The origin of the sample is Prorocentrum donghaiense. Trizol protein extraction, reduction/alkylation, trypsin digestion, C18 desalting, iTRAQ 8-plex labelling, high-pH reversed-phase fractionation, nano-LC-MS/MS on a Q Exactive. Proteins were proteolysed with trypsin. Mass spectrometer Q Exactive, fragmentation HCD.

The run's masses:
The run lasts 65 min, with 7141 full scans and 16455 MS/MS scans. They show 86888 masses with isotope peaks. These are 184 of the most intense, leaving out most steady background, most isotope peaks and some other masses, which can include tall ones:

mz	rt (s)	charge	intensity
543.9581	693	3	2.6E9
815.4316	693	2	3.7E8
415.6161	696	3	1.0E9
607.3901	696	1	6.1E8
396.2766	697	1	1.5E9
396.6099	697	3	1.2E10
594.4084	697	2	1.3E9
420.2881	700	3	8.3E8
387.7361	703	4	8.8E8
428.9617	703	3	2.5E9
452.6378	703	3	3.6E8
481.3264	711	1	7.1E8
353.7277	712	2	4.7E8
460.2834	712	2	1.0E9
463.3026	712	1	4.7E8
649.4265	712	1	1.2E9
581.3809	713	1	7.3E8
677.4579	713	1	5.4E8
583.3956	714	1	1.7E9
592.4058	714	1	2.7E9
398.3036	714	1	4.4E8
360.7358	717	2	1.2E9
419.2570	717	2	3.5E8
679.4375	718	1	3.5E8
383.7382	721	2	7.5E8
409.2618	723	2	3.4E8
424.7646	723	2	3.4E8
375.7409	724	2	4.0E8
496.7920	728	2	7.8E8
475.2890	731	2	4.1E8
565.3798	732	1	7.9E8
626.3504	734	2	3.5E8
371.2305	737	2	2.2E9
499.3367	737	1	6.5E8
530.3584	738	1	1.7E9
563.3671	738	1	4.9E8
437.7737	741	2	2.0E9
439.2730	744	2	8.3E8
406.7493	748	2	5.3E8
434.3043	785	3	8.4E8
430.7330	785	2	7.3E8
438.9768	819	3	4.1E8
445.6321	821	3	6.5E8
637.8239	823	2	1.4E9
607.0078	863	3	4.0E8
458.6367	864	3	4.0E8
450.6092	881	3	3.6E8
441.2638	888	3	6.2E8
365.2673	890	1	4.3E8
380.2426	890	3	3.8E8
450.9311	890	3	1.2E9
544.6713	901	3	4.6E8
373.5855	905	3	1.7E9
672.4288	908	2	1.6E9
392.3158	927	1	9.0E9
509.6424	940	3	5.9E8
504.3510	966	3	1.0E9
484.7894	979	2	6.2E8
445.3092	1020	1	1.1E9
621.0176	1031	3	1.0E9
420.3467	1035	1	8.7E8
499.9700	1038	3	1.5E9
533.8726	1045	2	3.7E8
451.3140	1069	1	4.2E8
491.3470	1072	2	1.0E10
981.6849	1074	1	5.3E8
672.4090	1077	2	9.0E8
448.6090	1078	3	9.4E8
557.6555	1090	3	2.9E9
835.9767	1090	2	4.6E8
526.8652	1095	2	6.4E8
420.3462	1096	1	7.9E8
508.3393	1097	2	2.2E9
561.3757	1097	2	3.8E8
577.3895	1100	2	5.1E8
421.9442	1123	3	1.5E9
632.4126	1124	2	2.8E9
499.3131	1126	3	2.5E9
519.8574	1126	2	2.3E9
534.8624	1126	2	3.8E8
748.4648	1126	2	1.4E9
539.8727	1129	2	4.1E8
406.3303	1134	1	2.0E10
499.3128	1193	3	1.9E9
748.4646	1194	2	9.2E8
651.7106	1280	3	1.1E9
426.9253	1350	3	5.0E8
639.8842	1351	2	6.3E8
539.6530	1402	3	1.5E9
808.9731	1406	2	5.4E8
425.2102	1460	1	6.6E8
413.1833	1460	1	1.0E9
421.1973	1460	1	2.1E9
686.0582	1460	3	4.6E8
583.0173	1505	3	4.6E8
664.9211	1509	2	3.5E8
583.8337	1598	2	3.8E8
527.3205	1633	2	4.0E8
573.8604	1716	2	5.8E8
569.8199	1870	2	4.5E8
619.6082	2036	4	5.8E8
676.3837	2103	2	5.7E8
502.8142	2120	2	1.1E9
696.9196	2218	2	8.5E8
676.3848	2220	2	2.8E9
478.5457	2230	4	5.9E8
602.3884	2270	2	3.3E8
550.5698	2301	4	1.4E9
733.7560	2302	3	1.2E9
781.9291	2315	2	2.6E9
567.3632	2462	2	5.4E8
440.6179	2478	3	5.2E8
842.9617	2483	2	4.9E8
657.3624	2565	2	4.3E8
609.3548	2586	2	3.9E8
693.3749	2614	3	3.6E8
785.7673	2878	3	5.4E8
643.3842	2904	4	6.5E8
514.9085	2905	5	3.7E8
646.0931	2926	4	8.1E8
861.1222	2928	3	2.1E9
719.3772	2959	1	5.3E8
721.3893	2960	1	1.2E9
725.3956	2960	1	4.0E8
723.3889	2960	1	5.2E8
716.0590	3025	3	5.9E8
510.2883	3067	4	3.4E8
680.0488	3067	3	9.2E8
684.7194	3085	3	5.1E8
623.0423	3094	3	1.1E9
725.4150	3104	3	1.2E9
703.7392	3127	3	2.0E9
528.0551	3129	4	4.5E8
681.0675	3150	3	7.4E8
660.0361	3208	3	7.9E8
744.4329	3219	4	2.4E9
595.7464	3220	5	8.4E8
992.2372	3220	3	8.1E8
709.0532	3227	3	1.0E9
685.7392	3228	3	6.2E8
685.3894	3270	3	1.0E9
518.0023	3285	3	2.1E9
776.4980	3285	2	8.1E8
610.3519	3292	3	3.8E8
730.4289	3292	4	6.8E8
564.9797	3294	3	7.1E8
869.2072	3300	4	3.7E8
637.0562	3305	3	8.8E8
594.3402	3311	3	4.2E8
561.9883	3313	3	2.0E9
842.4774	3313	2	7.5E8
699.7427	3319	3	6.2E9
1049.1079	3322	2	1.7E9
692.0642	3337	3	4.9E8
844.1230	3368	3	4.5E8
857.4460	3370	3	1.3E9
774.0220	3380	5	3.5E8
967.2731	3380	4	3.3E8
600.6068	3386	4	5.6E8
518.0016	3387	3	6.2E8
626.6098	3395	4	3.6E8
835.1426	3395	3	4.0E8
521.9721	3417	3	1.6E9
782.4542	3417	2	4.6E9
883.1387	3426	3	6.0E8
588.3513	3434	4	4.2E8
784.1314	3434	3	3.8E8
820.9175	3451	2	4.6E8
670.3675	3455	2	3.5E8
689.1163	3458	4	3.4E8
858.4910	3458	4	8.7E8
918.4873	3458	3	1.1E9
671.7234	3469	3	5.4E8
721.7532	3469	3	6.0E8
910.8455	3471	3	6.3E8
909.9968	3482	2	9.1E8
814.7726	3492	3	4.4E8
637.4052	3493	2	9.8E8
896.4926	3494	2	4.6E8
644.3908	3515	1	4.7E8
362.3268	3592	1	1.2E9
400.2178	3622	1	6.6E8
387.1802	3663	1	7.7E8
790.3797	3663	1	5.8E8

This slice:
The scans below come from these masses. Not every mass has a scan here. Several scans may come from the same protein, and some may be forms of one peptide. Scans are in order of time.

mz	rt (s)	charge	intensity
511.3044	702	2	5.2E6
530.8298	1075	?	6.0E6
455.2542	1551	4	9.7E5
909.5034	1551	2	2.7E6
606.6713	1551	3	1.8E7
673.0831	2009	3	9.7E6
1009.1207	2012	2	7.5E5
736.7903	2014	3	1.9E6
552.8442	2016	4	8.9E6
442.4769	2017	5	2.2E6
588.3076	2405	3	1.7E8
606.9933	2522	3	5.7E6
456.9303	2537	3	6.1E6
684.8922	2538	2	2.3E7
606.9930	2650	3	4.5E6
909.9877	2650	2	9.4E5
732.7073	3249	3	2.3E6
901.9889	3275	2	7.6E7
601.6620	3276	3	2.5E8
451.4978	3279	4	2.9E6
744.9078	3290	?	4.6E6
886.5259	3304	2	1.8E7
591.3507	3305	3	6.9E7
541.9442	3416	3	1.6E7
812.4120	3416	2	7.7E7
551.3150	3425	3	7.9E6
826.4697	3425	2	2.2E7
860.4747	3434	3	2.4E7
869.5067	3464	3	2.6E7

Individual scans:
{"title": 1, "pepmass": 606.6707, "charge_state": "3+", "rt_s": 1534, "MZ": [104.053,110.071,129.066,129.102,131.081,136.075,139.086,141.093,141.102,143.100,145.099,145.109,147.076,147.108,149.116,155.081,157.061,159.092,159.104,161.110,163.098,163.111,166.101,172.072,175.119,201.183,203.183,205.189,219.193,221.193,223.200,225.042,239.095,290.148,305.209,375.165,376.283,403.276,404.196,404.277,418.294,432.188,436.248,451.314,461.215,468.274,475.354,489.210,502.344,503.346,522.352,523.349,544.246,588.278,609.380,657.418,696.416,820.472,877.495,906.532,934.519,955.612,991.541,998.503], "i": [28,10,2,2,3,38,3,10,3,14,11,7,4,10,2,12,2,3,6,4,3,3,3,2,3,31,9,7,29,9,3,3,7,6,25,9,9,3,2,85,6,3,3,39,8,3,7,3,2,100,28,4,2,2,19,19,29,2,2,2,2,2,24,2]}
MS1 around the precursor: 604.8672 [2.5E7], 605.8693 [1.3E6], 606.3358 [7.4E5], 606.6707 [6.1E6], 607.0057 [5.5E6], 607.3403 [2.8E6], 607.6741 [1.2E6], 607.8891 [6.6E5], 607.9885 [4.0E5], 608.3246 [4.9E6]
Peak annotations: 451.31 y1 | 522.35 y2 | 609.38 y3 | 696.42 y4 | 998.50 y8 | 404.28 b1 | 503.35 b2 | 657.42 b4 | 820.47 b5 | 877.50 b6 | 934.52 b7 | 991.54 b8 | 376.28 a1 | 475.35 a2 | 906.53 a7 | 155.08 int(PG) | 375.17 int(PGYG) | 104.05 Imm-M | 136.08 Imm-Y | 305.21 intact tag
Proposed peptides:
#1 [+304.2054]-VVPGYGGGMSSAK[+304.2054] [near certain]

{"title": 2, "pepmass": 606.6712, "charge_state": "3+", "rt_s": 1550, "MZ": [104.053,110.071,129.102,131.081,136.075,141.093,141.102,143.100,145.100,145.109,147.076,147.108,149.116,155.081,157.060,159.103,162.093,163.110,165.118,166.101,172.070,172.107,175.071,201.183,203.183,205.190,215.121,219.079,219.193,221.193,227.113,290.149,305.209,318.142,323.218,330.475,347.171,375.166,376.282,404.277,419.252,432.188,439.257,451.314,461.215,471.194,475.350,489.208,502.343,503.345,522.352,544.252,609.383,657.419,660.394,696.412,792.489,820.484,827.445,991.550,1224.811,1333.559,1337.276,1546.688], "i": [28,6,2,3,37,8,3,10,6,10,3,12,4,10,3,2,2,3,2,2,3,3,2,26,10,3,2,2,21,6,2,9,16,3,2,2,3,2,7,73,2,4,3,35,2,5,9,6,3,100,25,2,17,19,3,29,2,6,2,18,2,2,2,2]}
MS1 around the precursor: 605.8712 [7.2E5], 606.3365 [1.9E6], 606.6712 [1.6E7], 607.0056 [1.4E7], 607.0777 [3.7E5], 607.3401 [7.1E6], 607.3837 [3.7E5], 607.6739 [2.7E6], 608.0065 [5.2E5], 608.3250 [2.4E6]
The same precursor as scan 1 and at about the same time. The peaks in common include that scan's b2, b4, b5, b8, y1, y2, y3 and y4.
Peak annotations: 451.31 y1 | 522.35 y2 | 609.38 y3 | 696.41 y4 | 827.45 y5 | 404.28 b1 | 503.35 b2 | 657.42 b4 | 820.48 b5 | 991.55 b8 | 376.28 a1 | 475.35 a2 | 792.49 a5 | 147.08 int(SS-CO) | 155.08 int(PG) | 157.06 int(SS-H2O) | 172.07 int(GGG) | 175.07 int(SS) | 219.08 int(MS) | 318.14 int(PGY) | 375.17 int(PGYG) | 432.19 int(PGYGG) | 489.21 int(PGYGGG) | 104.05 Imm-M | 136.08 Imm-Y | 305.21 intact tag
Proposed peptides:
#1 [+304.2054]-VVPGYGGGMSSAK[+304.2054] [near certain]

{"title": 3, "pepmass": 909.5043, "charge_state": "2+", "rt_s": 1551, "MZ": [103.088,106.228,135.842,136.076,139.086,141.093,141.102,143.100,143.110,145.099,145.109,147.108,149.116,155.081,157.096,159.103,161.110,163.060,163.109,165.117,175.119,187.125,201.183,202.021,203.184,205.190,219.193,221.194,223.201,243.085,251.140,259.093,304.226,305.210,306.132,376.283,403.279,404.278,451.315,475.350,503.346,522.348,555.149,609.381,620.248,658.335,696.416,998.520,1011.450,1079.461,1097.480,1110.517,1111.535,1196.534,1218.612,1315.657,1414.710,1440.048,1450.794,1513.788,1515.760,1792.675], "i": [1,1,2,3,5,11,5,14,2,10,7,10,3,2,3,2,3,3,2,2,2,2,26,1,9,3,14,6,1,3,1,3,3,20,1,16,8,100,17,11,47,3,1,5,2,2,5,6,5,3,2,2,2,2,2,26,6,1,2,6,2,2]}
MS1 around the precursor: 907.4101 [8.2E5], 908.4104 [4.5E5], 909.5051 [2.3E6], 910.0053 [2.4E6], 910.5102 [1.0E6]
Same neutral mass as scan 2, in a different charge state and at about the same time. Recurring here: that scan's b1, b2, y1, y2, y3 and y4.
Peak annotations: 451.32 y1 | 522.35 y2 | 609.38 y3 | 696.42 y4 | 998.52 y8 | 1218.61 y10 | 1315.66 y11 | 658.34 y11++ | 1414.71 y12 | 404.28 b1 | 503.35 b2 | 376.28 a1 | 475.35 a2 | 155.08 int(PG) | 136.08 Imm-Y | 305.21 intact tag
Proposed peptides:
#1 [+304.2054]-VVPGYGGGMSSAK[+304.2054] [near certain]

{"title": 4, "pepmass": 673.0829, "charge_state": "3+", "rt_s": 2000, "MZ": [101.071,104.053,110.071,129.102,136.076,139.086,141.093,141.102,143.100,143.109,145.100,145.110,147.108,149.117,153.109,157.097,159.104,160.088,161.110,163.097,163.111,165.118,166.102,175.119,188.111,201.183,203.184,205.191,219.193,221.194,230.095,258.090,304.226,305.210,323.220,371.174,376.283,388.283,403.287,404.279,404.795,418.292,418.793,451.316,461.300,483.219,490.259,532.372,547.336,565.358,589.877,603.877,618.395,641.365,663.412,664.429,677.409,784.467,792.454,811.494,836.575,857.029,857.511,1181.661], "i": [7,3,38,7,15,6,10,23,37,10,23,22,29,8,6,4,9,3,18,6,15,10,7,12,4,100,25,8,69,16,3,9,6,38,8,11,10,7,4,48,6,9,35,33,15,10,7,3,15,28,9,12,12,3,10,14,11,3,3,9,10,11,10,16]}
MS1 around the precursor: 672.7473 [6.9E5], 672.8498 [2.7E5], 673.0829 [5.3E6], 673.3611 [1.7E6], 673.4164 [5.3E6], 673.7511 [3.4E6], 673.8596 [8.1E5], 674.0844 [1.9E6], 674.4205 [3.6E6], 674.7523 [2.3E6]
Peak annotations: 451.32 y1 | 565.36 y2 | 664.43 y3 | 811.49 y4 | 1181.66 y7 | 404.28 b1 | 836.58 b2 | 418.79 b2++ | 547.34 b4++ | 603.88 b5++ | 677.41 b6++ | 376.28 a1 | 371.17 int(PC[+57.0215]L) | 305.21 intact tag
Proposed peptides:
#1 [+304.2054]-VK[+304.2054]PC[+57.0215]LFVNK[+304.2054] [near certain]

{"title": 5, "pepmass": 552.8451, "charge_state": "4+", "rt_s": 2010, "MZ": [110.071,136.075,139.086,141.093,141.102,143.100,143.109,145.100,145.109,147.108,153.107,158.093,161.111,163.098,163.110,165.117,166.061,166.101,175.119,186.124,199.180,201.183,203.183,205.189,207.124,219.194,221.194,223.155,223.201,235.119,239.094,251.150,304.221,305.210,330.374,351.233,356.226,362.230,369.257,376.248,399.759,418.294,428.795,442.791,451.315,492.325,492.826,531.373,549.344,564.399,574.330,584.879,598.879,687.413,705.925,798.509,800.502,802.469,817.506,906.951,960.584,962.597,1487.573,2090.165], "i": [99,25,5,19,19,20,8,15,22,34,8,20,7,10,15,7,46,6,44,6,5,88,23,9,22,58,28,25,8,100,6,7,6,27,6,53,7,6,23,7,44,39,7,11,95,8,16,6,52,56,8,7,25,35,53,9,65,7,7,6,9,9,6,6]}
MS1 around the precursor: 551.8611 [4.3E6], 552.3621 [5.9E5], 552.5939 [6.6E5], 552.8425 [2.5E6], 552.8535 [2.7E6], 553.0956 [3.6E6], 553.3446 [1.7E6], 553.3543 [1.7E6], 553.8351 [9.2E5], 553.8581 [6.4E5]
Peak annotations: 451.32 y1 | 564.40 y2 | 351.23 y3++ | 798.51 y4 | 399.76 y4++ | 369.26 b1++ | 442.79 b2++ | 492.33 b3++ | 549.34 b4++ | 598.88 b5++ | 705.93 b7++ | 110.07 Imm-H | 305.21 intact tag
Proposed peptides:
#1 [+304.2054]-K[+304.2054]FVNVVDPHIK[+304.2054] [near certain]

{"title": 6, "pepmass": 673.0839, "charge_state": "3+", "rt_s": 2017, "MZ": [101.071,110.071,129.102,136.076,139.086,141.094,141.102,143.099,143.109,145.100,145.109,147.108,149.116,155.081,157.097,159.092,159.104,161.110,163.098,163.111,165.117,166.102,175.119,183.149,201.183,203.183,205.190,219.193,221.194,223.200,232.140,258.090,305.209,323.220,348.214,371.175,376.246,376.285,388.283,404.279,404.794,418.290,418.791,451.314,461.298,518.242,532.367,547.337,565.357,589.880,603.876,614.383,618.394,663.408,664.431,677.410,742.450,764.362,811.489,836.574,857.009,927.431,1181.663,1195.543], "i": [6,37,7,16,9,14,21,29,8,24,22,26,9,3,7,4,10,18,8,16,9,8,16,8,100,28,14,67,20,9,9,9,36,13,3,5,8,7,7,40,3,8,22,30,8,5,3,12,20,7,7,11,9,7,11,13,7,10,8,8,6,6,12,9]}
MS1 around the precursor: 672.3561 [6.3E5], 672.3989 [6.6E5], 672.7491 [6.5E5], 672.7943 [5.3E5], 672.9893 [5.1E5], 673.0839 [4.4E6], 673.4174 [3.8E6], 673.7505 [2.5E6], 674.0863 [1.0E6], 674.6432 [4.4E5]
The same precursor as scan 4 and at about the same time. Shared peaks include scan 4's b4++, b5++, b6++, y1, y2, y3, y4 and y7.
Peak annotations: 451.31 y1 | 565.36 y2 | 664.43 y3 | 811.49 y4 | 1181.66 y7 | 404.28 b1 | 836.57 b2 | 418.79 b2++ | 547.34 b4++ | 603.88 b5++ | 677.41 b6++ | 376.29 a1 | 371.18 int(PC[+57.0215]L) | 518.24 int(PC[+57.0215]LF) | 305.21 intact tag
Proposed peptides:
#1 [+304.2054]-VK[+304.2054]PC[+57.0215]LFVNK[+304.2054] [near certain]

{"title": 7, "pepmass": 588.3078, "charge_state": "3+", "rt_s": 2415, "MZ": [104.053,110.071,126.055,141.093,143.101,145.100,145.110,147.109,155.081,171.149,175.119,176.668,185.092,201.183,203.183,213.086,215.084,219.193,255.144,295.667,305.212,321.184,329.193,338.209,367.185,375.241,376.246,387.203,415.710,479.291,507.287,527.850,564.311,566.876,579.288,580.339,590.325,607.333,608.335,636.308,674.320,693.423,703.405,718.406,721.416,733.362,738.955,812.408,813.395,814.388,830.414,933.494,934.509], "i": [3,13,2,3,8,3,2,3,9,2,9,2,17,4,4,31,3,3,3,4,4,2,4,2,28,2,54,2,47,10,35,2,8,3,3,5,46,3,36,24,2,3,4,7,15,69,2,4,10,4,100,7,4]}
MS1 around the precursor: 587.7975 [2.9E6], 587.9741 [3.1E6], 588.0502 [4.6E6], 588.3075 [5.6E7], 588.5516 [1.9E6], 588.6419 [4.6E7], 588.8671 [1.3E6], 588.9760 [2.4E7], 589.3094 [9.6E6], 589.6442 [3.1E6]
Peak annotations: no ion series assigned
Proposed peptides: no reliable match

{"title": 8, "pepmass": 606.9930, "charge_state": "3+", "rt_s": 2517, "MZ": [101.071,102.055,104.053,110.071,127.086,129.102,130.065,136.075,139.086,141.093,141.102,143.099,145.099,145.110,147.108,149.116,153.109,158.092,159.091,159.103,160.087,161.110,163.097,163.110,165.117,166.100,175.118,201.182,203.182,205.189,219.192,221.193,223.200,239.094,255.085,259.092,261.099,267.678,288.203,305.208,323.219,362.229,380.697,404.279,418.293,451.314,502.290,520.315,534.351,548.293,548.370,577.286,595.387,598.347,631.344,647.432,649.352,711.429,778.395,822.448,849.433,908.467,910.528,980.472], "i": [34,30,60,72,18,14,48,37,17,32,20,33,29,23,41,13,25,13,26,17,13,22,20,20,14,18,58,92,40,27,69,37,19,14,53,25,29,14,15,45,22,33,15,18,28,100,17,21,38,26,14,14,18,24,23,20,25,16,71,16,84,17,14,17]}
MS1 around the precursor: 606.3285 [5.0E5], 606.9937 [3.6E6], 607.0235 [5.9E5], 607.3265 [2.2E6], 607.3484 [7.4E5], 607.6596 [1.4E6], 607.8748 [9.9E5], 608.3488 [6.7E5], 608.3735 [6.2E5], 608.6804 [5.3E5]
Peak annotations: 451.31 y1 | 598.35 y2 | 711.43 y3 | 362.23 b1 | 649.35 b3 | 778.40 b4 | 849.43 b5 | 980.47 b6 | 534.35 y2-CH4SO | 647.43 y3-CH4SO | 577.29 y7-NH3++ | 631.34 b3-H2O | 520.32 a2 | 101.07 Imm-Q | 102.06 Imm-E | 104.05 Imm-M | 159.09 Imm-W | 305.21 intact tag
Proposed peptides:
#1 [+304.2054]-GWTEAMQLM[+15.9949]K[+304.2054] [near certain]

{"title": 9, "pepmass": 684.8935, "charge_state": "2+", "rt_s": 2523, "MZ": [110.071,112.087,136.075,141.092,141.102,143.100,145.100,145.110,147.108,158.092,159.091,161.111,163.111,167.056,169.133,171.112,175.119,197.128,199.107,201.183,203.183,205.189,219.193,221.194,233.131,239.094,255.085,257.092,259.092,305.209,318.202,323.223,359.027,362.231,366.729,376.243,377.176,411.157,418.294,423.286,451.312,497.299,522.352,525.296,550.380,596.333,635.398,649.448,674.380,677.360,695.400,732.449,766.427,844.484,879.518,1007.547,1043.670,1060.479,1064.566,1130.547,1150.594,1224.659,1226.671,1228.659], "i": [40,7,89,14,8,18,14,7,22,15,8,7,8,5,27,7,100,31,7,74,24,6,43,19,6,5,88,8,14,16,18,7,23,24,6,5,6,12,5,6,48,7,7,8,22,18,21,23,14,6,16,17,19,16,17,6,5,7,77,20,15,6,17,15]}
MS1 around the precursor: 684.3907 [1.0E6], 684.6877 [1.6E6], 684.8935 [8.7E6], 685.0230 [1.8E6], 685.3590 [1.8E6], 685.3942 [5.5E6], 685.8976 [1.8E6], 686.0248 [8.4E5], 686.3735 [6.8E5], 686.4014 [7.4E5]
Peak annotations: 175.12 y1 | 377.18 y3 | 674.38 y6 | 844.48 y8 | 1007.55 y9 | 362.23 b1 | 525.30 b2 | 596.33 b3 | 695.40 b4 | 766.43 b5 | 879.52 b6 | 158.09 y1-NH3 | 497.30 a2 | 112.09 Imm-R-NH3 | 136.08 Imm-Y | 305.21 intact tag
Proposed peptides:
#1 [+304.2054]-GYAVALISDR [near certain]

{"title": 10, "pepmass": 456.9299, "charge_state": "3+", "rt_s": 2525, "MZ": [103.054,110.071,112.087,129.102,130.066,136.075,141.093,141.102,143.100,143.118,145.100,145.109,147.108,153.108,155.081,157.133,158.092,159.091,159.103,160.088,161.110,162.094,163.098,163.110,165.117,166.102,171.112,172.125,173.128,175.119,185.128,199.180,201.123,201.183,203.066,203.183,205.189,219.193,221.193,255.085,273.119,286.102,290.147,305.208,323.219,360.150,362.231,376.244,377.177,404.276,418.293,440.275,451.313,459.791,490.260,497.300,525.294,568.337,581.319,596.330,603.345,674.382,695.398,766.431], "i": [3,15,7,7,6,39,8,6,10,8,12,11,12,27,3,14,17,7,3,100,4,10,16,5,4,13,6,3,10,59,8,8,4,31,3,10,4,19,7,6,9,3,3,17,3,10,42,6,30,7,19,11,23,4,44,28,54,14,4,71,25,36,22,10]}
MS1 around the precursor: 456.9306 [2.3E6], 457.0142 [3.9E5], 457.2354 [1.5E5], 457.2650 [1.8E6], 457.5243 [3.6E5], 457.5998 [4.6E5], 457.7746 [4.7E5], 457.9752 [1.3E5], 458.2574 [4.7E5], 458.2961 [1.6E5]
The same neutral mass as scan 9, at another charge and at about the same time. Recurring here: scan 9's b1, b2, b3, b4, b5, y1, y3 and y6.
Peak annotations: 175.12 y1 | 290.15 y2 | 377.18 y3 | 490.26 y4 | 603.35 y5 | 674.38 y6 | 362.23 b1 | 525.29 b2 | 596.33 b3 | 695.40 b4 | 766.43 b5 | 158.09 y1-NH3 | 273.12 y2-NH3 | 360.15 y3-NH3 | 497.30 a2 | 568.34 a3 | 143.12 int(AV-CO) | 157.13 int(AL-CO) | 171.11 int(AV) | 173.13 int(IS-CO) | 185.13 int(AL) | 201.12 int(IS) | 203.07 int(SD) | 112.09 Imm-R-NH3 | 136.08 Imm-Y
Proposed peptides:
#1 [+304.2054]-GYAVALISDR [near certain]

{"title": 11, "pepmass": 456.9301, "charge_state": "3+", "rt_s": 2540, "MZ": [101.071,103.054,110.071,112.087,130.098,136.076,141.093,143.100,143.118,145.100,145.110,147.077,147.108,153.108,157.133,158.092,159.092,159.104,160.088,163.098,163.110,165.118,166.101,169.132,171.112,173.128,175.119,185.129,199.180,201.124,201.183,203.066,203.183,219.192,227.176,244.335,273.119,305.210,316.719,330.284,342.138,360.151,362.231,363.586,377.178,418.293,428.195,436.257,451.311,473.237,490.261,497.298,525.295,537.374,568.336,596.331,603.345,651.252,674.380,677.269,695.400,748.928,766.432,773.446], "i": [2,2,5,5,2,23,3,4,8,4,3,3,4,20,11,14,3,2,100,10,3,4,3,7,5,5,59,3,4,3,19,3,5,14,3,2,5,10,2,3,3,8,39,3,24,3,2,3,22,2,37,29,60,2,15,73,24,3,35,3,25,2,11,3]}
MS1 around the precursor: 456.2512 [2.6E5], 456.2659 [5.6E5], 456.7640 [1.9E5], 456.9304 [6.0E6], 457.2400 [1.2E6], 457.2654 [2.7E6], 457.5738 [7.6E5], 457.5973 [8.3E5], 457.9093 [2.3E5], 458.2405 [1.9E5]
The same precursor as scan 10 and at about the same time. Shared peaks include scan 10's b3, b4, b5, y1, y3, y4, y5 and y6.
Peak annotations: 175.12 y1 | 377.18 y3 | 490.26 y4 | 603.35 y5 | 674.38 y6 | 773.45 y7 | 362.23 b1 | 525.30 b2 | 596.33 b3 | 695.40 b4 | 766.43 b5 | 158.09 y1-NH3 | 273.12 y2-NH3 | 360.15 y3-NH3 | 473.24 y4-NH3 | 497.30 a2 | 568.34 a3 | 143.12 int(AV-CO) | 157.13 int(AL-CO) | 171.11 int(AV) | 173.13 int(IS-CO) | 185.13 int(AL) | 199.18 int(LI-CO) | 201.12 int(IS) | 203.07 int(SD) | 227.18 int(LI) | 112.09 Imm-R-NH3 | 136.08 Imm-Y | 305.21 intact tag
Proposed peptides:
#1 [+304.2054]-GYAVALISDR [near certain]

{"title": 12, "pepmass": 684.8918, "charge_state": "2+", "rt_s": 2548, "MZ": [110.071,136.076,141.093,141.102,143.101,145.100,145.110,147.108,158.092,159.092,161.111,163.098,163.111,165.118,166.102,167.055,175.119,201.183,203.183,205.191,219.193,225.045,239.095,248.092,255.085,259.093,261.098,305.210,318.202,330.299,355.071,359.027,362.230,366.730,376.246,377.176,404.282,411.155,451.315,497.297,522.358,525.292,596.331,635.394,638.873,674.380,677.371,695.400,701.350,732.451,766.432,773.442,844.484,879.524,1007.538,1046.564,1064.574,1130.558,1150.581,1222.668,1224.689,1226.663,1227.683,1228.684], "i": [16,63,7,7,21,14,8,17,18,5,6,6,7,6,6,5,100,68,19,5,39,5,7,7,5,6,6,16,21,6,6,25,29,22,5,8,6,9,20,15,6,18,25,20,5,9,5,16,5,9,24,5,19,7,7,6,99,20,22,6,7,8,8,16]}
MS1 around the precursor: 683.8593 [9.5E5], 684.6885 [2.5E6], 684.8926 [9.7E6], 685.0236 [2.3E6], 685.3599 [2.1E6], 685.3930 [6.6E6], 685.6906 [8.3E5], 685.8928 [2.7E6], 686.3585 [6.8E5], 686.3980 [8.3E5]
The same neutral mass as scan 11, in a different charge state and at about the same time. Shared peaks include scan 11's b2, b3, b4, b5, y1, y3, y6 and y7.
Peak annotations: 175.12 y1 | 377.18 y3 | 674.38 y6 | 773.44 y7 | 844.48 y8 | 1007.54 y9 | 362.23 b1 | 525.29 b2 | 596.33 b3 | 695.40 b4 | 766.43 b5 | 879.52 b6 | 158.09 y1-NH3 | 497.30 a2 | 136.08 Imm-Y | 305.21 intact tag
Proposed peptides:
#1 [+304.2054]-GYAVALISDR [near certain]

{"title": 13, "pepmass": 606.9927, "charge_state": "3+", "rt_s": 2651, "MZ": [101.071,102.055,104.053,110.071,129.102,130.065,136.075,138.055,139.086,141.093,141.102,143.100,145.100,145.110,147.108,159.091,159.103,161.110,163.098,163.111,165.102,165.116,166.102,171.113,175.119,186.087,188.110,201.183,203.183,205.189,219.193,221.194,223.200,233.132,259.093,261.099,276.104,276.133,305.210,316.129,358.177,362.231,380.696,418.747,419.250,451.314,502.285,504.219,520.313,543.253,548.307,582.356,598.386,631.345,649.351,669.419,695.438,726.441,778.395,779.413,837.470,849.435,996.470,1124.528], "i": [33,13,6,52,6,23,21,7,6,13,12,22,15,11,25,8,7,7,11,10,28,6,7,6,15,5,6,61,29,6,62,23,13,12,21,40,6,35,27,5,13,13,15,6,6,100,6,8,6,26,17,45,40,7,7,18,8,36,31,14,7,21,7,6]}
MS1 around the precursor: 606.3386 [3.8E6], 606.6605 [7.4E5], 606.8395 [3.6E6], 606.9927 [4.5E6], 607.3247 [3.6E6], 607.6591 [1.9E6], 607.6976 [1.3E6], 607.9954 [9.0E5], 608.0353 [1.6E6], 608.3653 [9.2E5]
The same precursor as scan 8, but 2 min later. A modification may sit on another residue here, which would move the fragments between the two sites. Shared peaks include that scan's b1, b3, b4, b5 and y1.
Peak annotations: 451.31 y1 | 582.36 y2 | 695.44 y3 | 362.23 b1 | 548.31 b2 | 649.35 b3 | 778.40 b4 | 849.44 b5 | 996.47 b6 | 1124.53 b7 | 631.35 b3-H2O | 520.31 a2 | 101.07 Imm-Q | 102.06 Imm-E | 104.05 Imm-M | 159.09 Imm-W | 305.21 intact tag
Proposed peptides:
#1 [+304.2054]-GWTEAM[+15.9949]QLMK[+304.2054] [near certain]

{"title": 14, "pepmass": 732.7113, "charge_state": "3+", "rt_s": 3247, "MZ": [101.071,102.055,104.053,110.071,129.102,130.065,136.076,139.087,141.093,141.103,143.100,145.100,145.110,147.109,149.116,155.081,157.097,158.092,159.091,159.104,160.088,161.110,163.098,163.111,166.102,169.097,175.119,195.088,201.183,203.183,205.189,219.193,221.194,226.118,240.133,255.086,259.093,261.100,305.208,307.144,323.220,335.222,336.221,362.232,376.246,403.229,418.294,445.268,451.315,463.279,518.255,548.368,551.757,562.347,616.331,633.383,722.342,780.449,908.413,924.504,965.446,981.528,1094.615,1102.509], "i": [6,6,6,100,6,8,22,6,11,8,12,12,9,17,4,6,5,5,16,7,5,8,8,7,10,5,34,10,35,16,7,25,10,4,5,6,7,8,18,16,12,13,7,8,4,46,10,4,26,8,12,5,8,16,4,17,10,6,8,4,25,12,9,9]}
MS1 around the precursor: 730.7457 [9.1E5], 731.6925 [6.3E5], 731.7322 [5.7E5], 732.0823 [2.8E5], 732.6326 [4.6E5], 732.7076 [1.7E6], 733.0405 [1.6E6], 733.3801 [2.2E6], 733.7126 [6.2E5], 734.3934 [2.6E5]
Peak annotations: 175.12 y1 | 403.23 y3 | 518.26 y4 | 722.34 y6 | 908.41 y7 | 965.45 y8 | 1102.51 y9 | 551.76 y9++ | 362.23 b1 | 463.28 b2 | 562.35 b3 | 633.38 b4 | 780.45 b5 | 924.50 b7 | 981.53 b8 | 1094.62 b9 | 616.33 b10++ | 158.09 y1-NH3 | 445.27 b2-H2O | 195.09 int(HG) | 102.06 Imm-E | 110.07 Imm-H | 159.09 Imm-W
Proposed peptides:
#1 [+304.2054]-GTVAFGSGLHGWGFN[+0.9840]VER [near certain]

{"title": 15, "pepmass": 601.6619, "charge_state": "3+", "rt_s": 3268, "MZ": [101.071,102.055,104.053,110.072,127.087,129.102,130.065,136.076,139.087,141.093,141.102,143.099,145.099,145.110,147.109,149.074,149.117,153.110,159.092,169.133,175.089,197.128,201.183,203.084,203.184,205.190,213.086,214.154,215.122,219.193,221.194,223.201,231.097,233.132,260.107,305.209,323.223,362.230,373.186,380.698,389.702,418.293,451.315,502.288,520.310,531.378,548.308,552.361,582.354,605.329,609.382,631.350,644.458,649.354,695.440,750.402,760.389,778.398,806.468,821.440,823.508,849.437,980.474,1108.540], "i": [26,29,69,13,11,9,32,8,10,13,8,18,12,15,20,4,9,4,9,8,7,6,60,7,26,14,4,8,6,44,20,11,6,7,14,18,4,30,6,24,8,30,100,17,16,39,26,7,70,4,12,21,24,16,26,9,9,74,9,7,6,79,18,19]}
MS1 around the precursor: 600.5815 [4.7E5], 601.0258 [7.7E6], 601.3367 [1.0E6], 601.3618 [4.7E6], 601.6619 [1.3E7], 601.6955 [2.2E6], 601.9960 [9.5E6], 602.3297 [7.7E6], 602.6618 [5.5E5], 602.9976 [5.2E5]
Relative to scan 13, the neutral mass is about 15.99 Da lighter. Shared peaks include scan 13's b1, b2, b3, b4, b5, y1, y2 and y3. Moved by the same mass: scan 13's b6 to 980.47, b7 to 1108.54.
Peak annotations: 451.32 y1 | 582.35 y2 | 695.44 y3 | 823.51 y4 | 362.23 b1 | 548.31 b2 | 649.35 b3 | 778.40 b4 | 849.44 b5 | 980.47 b6 | 1108.54 b7 | 806.47 y4-NH3 | 631.35 b3-H2O | 760.39 b4-H2O | 520.31 a2 | 750.40 a4 | 821.44 a5 | 175.09 int(AM-CO) | 203.08 int(AM) | 213.09 int(TE-H2O) | 231.10 int(TE) | 260.11 int(MQ) | 373.19 int(MQL) | 101.07 Imm-Q | 102.06 Imm-E | 104.05 Imm-M | 159.09 Imm-W | 305.21 intact tag
Proposed peptides:
#1 [+304.2054]-GWTEAMQLMK[+304.2054] [near certain]

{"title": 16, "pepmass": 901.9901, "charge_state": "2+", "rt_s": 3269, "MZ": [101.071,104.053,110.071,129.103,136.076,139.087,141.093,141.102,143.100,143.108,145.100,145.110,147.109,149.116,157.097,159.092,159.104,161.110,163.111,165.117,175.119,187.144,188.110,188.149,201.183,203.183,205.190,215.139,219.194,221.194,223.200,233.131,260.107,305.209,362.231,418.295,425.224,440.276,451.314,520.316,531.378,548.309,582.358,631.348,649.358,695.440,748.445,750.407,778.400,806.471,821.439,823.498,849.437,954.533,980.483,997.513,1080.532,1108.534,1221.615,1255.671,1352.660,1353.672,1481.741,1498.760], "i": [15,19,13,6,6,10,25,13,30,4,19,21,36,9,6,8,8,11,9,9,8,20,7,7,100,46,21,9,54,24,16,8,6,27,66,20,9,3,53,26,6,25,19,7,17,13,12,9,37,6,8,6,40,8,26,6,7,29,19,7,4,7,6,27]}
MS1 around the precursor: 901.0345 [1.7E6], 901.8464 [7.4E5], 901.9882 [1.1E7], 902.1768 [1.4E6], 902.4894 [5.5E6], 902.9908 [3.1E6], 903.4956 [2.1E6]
Same neutral mass as scan 15, in a different charge state and at about the same time. Recurring here: scan 15's b4, b5, b6, b7, y1, y2, y3 and y4.
Peak annotations: 451.31 y1 | 582.36 y2 | 695.44 y3 | 823.50 y4 | 954.53 y5 | 1255.67 y8 | 362.23 b1 | 548.31 b2 | 649.36 b3 | 778.40 b4 | 849.44 b5 | 980.48 b6 | 1108.53 b7 | 1221.62 b8 | 1352.66 b9 | 806.47 y4-NH3 | 631.35 b3-H2O | 520.32 a2 | 750.41 a4 | 821.44 a5 | 1080.53 a7 | 101.07 Imm-Q | 104.05 Imm-M | 159.09 Imm-W | 305.21 intact tag
Proposed peptides:
#1 [+304.2054]-GWTEAMQLMK[+304.2054] [near certain]

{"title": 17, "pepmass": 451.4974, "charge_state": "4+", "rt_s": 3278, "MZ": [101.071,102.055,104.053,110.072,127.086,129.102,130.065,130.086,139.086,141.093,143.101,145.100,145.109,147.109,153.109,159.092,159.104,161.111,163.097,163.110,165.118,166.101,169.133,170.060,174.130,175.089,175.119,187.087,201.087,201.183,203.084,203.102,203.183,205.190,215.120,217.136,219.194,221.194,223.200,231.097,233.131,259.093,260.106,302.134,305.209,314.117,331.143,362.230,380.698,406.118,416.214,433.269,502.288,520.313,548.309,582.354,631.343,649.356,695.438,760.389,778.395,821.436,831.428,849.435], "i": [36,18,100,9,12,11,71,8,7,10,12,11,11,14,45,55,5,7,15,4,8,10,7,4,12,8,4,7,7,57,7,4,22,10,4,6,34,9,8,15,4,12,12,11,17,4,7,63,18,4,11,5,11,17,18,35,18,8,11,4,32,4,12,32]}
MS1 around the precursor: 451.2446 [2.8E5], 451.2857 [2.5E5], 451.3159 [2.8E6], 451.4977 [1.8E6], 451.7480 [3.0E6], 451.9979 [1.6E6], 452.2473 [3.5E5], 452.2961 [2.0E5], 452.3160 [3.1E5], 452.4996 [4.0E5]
The same neutral mass as scan 15, in a different charge state and at about the same time. Shared peaks include scan 15's b1, b2, b3, b4, b5, y2 and y3.
Peak annotations: 582.35 y2 | 695.44 y3 | 362.23 b1 | 548.31 b2 | 649.36 b3 | 778.40 b4 | 849.44 b5 | 631.34 b3-H2O | 760.39 b4-H2O | 831.43 b5-H2O | 520.31 a2 | 821.44 a5 | 302.13 int(TEA) | 331.14 int(AMQ) | 101.07 Imm-Q | 102.06 Imm-E | 104.05 Imm-M | 159.09 Imm-W | 305.21 intact tag
Proposed peptides:
#1 [+304.2054]-GWTEAMQLMK[+304.2054] [near certain]

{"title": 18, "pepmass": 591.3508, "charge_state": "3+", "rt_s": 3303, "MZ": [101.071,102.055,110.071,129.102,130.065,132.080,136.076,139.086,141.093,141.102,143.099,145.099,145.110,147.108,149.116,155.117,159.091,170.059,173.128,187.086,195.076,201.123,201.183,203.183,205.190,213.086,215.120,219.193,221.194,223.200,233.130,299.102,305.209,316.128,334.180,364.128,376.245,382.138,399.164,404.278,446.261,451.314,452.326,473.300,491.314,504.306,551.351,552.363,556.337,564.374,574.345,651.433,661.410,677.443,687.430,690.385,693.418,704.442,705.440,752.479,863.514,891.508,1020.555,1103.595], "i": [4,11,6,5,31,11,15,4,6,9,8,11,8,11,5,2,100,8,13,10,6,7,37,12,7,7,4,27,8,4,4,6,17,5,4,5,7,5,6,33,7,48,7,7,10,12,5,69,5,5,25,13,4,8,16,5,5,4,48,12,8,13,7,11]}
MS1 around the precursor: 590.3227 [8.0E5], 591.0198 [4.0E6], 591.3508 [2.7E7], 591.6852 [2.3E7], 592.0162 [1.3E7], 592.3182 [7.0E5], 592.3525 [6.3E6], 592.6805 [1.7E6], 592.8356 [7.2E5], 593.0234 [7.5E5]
Peak annotations: 451.31 y1 | 552.36 y2 | 651.43 y3 | 752.48 y4 | 404.28 b1 | 491.31 b2 | 705.44 b4 | 891.51 b5 | 1020.56 b6 | 863.51 y5-H2O | 473.30 b2-H2O | 574.35 b3-H2O | 687.43 b4-H2O | 1103.60 b7-H2O | 677.44 a4 | 173.13 int(TV-CO) | 201.12 int(TV) | 316.13 int(WE) | 102.06 Imm-E | 159.09 Imm-W | 305.21 intact tag
Proposed peptides:
#1 [+304.2054]-VSTLWETVTK[+304.2054] [near certain]

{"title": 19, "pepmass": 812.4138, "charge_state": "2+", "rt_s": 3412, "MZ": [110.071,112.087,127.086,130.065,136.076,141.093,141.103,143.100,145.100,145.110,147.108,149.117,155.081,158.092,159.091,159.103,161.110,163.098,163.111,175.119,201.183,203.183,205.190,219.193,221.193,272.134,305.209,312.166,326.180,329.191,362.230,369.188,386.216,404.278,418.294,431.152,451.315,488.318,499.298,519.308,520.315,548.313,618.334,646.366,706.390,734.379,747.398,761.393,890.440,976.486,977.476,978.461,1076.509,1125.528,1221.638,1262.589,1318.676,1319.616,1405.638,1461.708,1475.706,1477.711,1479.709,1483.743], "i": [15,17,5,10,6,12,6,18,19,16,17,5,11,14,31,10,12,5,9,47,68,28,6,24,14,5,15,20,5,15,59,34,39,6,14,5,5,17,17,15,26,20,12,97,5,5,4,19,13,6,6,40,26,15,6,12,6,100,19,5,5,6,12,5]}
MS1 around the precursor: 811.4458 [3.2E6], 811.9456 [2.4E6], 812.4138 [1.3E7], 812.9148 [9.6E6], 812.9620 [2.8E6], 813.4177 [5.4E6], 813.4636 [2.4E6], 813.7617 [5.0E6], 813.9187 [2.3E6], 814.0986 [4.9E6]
Peak annotations: 175.12 y1 | 329.19 y3 | 386.22 y4 | 499.30 y5 | 646.37 y6 | 761.39 y7 | 890.44 y8 | 1076.51 y9 | 1262.59 y10 | 362.23 b1 | 548.31 b2 | 734.38 b3 | 978.46 b5 | 1125.53 b6 | 158.09 y1-NH3 | 312.17 y3-NH3 | 369.19 y4-NH3 | 520.32 a2 | 706.39 a3 | 127.09 int(GP-CO) | 155.08 int(GP) | 431.15 int(WED) | 112.09 Imm-R-NH3 | 159.09 Imm-W | 305.21 intact tag
Proposed peptides:
#1 [+304.2054]-GWWEDFIGPGR [near certain]

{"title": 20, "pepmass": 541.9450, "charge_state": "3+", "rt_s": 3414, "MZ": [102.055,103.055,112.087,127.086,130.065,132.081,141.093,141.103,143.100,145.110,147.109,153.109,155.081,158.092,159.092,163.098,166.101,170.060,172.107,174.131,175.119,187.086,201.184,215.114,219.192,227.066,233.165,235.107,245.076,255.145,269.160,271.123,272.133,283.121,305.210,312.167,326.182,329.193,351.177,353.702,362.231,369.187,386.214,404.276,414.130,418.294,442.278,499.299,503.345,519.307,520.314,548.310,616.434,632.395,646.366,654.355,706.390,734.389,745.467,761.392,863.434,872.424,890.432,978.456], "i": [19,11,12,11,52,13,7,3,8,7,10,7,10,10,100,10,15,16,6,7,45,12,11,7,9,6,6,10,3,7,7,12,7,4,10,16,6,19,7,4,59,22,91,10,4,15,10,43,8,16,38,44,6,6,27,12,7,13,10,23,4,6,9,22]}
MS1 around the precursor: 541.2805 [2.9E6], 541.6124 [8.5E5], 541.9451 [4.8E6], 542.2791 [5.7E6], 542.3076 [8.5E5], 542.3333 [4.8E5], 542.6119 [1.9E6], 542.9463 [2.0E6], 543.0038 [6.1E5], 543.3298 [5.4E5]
Same neutral mass as scan 19, in a different charge state and at about the same time. The peaks in common include scan 19's b5, y1, y3, y4, y5, y6, y7 and y8.
Peak annotations: 175.12 y1 | 329.19 y3 | 386.21 y4 | 499.30 y5 | 646.37 y6 | 761.39 y7 | 890.43 y8 | 362.23 b1 | 548.31 b2 | 734.39 b3 | 863.43 b4 | 978.46 b5 | 158.09 y1-NH3 | 215.11 y2-NH3 | 312.17 y3-NH3 | 369.19 y4-NH3 | 872.42 y8-H2O | 520.31 a2 | 706.39 a3 | 127.09 int(GP-CO) | 155.08 int(GP) | 227.07 int(ED-H2O) | 245.08 int(ED) | 102.06 Imm-E | 112.09 Imm-R-NH3 | 159.09 Imm-W | 305.21 intact tag
Proposed peptides:
#1 [+304.2054]-GWWEDFIGPGR [near certain]

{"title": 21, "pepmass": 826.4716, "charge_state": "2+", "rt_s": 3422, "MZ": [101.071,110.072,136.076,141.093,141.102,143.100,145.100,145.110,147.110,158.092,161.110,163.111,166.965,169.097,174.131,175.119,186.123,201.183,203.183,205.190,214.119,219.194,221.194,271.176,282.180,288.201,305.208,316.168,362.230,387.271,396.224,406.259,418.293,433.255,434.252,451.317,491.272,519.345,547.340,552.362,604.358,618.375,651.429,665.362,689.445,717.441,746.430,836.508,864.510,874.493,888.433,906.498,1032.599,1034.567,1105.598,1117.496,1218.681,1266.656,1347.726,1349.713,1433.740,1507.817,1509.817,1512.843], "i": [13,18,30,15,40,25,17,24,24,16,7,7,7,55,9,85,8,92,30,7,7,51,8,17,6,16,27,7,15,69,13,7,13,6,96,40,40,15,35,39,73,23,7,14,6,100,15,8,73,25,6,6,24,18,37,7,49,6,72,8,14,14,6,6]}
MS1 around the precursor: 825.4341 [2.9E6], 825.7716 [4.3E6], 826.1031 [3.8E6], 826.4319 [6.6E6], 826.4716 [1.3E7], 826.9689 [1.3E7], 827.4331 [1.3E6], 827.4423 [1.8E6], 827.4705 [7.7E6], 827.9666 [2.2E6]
Peak annotations: 175.12 y1 | 288.20 y2 | 387.27 y3 | 665.36 y5 | 906.50 y7 | 1034.57 y8 | 1105.60 y9 | 1218.68 y10 | 434.25 b1 | 547.34 b2 | 618.38 b3 | 746.43 b4 | 874.49 b5 | 158.09 y1-NH3 | 271.18 y2-NH3 | 406.26 a1 | 519.35 a2 | 101.07 Imm-Q | 136.08 Imm-Y
Proposed peptides:
#1 [+304.2054]-ELAQQIYDVLR [near certain]

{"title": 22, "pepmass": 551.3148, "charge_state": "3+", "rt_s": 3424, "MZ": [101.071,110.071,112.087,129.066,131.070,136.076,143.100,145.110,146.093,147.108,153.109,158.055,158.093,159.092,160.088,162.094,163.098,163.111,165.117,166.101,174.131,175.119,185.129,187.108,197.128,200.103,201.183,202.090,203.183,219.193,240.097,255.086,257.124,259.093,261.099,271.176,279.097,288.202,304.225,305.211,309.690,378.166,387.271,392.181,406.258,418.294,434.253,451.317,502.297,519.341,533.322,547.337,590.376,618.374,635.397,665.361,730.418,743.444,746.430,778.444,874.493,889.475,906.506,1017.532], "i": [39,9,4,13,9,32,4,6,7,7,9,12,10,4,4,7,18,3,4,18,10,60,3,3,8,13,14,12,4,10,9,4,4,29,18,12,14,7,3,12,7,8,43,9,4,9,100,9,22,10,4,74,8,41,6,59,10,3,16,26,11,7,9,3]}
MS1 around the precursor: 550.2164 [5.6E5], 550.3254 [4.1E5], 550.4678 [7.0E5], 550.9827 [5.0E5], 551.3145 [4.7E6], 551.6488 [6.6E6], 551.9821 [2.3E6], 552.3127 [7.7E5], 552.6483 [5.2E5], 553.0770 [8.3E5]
The same neutral mass as scan 21, at another charge and at about the same time. Recurring here: that scan's b3, b4, b5, y1, y2, y3, y5 and y7.
Peak annotations: 175.12 y1 | 288.20 y2 | 387.27 y3 | 502.30 y4 | 665.36 y5 | 778.44 y6 | 906.51 y7 | 434.25 b1 | 547.34 b2 | 618.37 b3 | 746.43 b4 | 874.49 b5 | 158.09 y1-NH3 | 271.18 y2-NH3 | 889.48 y7-NH3 | 1017.53 y8-NH3 | 406.26 a1 | 519.34 a2 | 590.38 a3 | 185.13 int(LA) | 200.10 int(AQ) | 257.12 int(QQ) | 279.10 int(YD) | 378.17 int(YDV) | 392.18 int(IYD) | 101.07 Imm-Q | 112.09 Imm-R-NH3 | 136.08 Imm-Y | 305.21 intact tag
Proposed peptides:
#1 [+304.2054]-ELAQQIYDVLR [near certain]

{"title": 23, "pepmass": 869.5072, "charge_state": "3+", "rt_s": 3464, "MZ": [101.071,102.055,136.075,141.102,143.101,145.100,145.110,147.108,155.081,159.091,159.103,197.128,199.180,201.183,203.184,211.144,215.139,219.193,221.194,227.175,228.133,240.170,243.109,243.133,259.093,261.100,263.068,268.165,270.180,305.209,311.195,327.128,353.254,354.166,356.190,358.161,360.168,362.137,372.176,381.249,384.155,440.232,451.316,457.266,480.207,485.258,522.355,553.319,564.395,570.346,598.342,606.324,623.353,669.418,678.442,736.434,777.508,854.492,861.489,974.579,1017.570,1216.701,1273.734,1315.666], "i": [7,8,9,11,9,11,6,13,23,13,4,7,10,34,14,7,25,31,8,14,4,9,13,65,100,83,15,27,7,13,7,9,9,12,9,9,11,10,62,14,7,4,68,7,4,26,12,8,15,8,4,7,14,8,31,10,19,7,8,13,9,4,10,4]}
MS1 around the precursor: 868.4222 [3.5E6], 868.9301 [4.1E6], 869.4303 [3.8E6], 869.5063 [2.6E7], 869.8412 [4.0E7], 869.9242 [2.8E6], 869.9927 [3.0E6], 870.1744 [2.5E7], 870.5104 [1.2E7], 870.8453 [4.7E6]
Peak annotations: 451.32 y1 | 564.40 y2 | 678.44 y3 | 777.51 y4 | 1273.73 y9 | 243.13 b2 | 372.18 b3 | 485.26 b4 | 598.34 b5 | 354.17 b3-H2O | 215.14 a2 | 457.27 a4 | 570.35 a5 | 268.17 int(LPG) | 327.13 int(PDN) | 356.19 int(INQ) | 381.25 int(LLPG) | 101.07 Imm-Q | 102.06 Imm-E | 305.21 intact tag
Proposed peptides:
#1 LEELLPGIINQLGPDNLVNLK[+304.2054] [near certain]

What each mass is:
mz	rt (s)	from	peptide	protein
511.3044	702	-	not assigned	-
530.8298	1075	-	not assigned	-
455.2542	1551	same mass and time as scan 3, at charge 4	[+304.2054]-VVPGYGGGMSSAK[+304.2054]	Enoyl-[acyl-carrier-protein] reductase (NADH) (A0ABN9SJG9)
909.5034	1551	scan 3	[+304.2054]-VVPGYGGGMSSAK[+304.2054]	Enoyl-[acyl-carrier-protein] reductase (NADH) (A0ABN9SJG9)
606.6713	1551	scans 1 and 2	[+304.2054]-VVPGYGGGMSSAK[+304.2054]	Enoyl-[acyl-carrier-protein] reductase (NADH) (A0ABN9SJG9)
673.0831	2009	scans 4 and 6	[+304.2054]-VK[+304.2054]PC[+57.0215]LFVNK[+304.2054]	Tr-type G domain-containing protein (A0ABN9X609)
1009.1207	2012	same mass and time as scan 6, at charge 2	[+304.2054]-VK[+304.2054]PC[+57.0215]LFVNK[+304.2054]	Tr-type G domain-containing protein (A0ABN9X609)
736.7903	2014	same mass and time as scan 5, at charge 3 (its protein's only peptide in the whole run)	[+304.2054]-K[+304.2054]FVNVVDPHIK[+304.2054]	Glycoside hydrolase family 31 N-terminal domain-containing protein (A0ABN9PFH8) (rests on one peptide)
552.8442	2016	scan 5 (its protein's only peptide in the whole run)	[+304.2054]-K[+304.2054]FVNVVDPHIK[+304.2054]	Glycoside hydrolase family 31 N-terminal domain-containing protein (A0ABN9PFH8) (rests on one peptide)
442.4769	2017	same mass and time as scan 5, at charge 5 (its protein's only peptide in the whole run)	[+304.2054]-K[+304.2054]FVNVVDPHIK[+304.2054]	Glycoside hydrolase family 31 N-terminal domain-containing protein (A0ABN9PFH8) (rests on one peptide)
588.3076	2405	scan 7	not assigned	-
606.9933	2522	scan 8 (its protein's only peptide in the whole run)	[+304.2054]-GWTEAMQLM[+15.9949]K[+304.2054]	peptidylprolyl isomerase (A0ABN9WI33) (rests on one peptide)
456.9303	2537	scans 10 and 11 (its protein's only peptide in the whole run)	[+304.2054]-GYAVALISDR	RNA helicase (A0ABN9SZB0) (rests on one peptide)
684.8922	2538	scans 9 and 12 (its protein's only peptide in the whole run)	[+304.2054]-GYAVALISDR	RNA helicase (A0ABN9SZB0) (rests on one peptide)
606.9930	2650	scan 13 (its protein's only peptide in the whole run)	[+304.2054]-GWTEAM[+15.9949]QLMK[+304.2054]	peptidylprolyl isomerase (A0ABN9WI33) (rests on one peptide)
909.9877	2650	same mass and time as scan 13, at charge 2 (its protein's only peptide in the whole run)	[+304.2054]-GWTEAM[+15.9949]QLMK[+304.2054]	peptidylprolyl isomerase (A0ABN9WI33) (rests on one peptide)
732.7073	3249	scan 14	[+304.2054]-GTVAFGSGLHGWGFN[+0.9840]VER	Tr-type G domain-containing protein (A0ABN9X609)
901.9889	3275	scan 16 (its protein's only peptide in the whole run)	[+304.2054]-GWTEAMQLMK[+304.2054]	peptidylprolyl isomerase (A0ABN9WI33) (rests on one peptide)
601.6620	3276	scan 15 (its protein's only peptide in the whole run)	[+304.2054]-GWTEAMQLMK[+304.2054]	peptidylprolyl isomerase (A0ABN9WI33) (rests on one peptide)
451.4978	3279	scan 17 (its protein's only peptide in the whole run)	[+304.2054]-GWTEAMQLMK[+304.2054]	peptidylprolyl isomerase (A0ABN9WI33) (rests on one peptide)
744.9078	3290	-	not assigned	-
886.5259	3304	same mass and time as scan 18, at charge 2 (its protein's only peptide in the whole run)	[+304.2054]-VSTLWETVTK[+304.2054]	Ubiquitin-activating enzyme E1 C-terminal domain-containing protein (A0ABN9X1U1) (rests on one peptide)
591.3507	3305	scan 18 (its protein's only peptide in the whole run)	[+304.2054]-VSTLWETVTK[+304.2054]	Ubiquitin-activating enzyme E1 C-terminal domain-containing protein (A0ABN9X1U1) (rests on one peptide)
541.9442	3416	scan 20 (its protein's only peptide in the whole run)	[+304.2054]-GWWEDFIGPGR	AB hydrolase-1 domain-containing protein (A0ABN9QQ52) (rests on one peptide)
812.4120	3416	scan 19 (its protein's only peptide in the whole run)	[+304.2054]-GWWEDFIGPGR	AB hydrolase-1 domain-containing protein (A0ABN9QQ52) (rests on one peptide)
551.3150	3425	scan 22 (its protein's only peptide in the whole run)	[+304.2054]-ELAQQIYDVLR	ATP-dependent RNA helicase (A0ABN9PZJ8) (rests on one peptide)
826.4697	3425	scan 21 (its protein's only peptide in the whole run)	[+304.2054]-ELAQQIYDVLR	ATP-dependent RNA helicase (A0ABN9PZJ8) (rests on one peptide)
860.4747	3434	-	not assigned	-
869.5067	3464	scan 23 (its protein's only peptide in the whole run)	LEELLPGIINQLGPDNLVNLK[+304.2054]	Nascent polypeptide-associated complex subunit beta (A0ABN9XA52) (rests on one peptide)

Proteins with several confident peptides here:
- Scans 4, 6 and 14: 2 peptides of Tr-type G domain-containing protein (PCOR1329_LOCUS72743, A0ABN9X609, Prorocentrum cordatum). These scans cover residues 122-130 and 178-195 of its 1016 residues.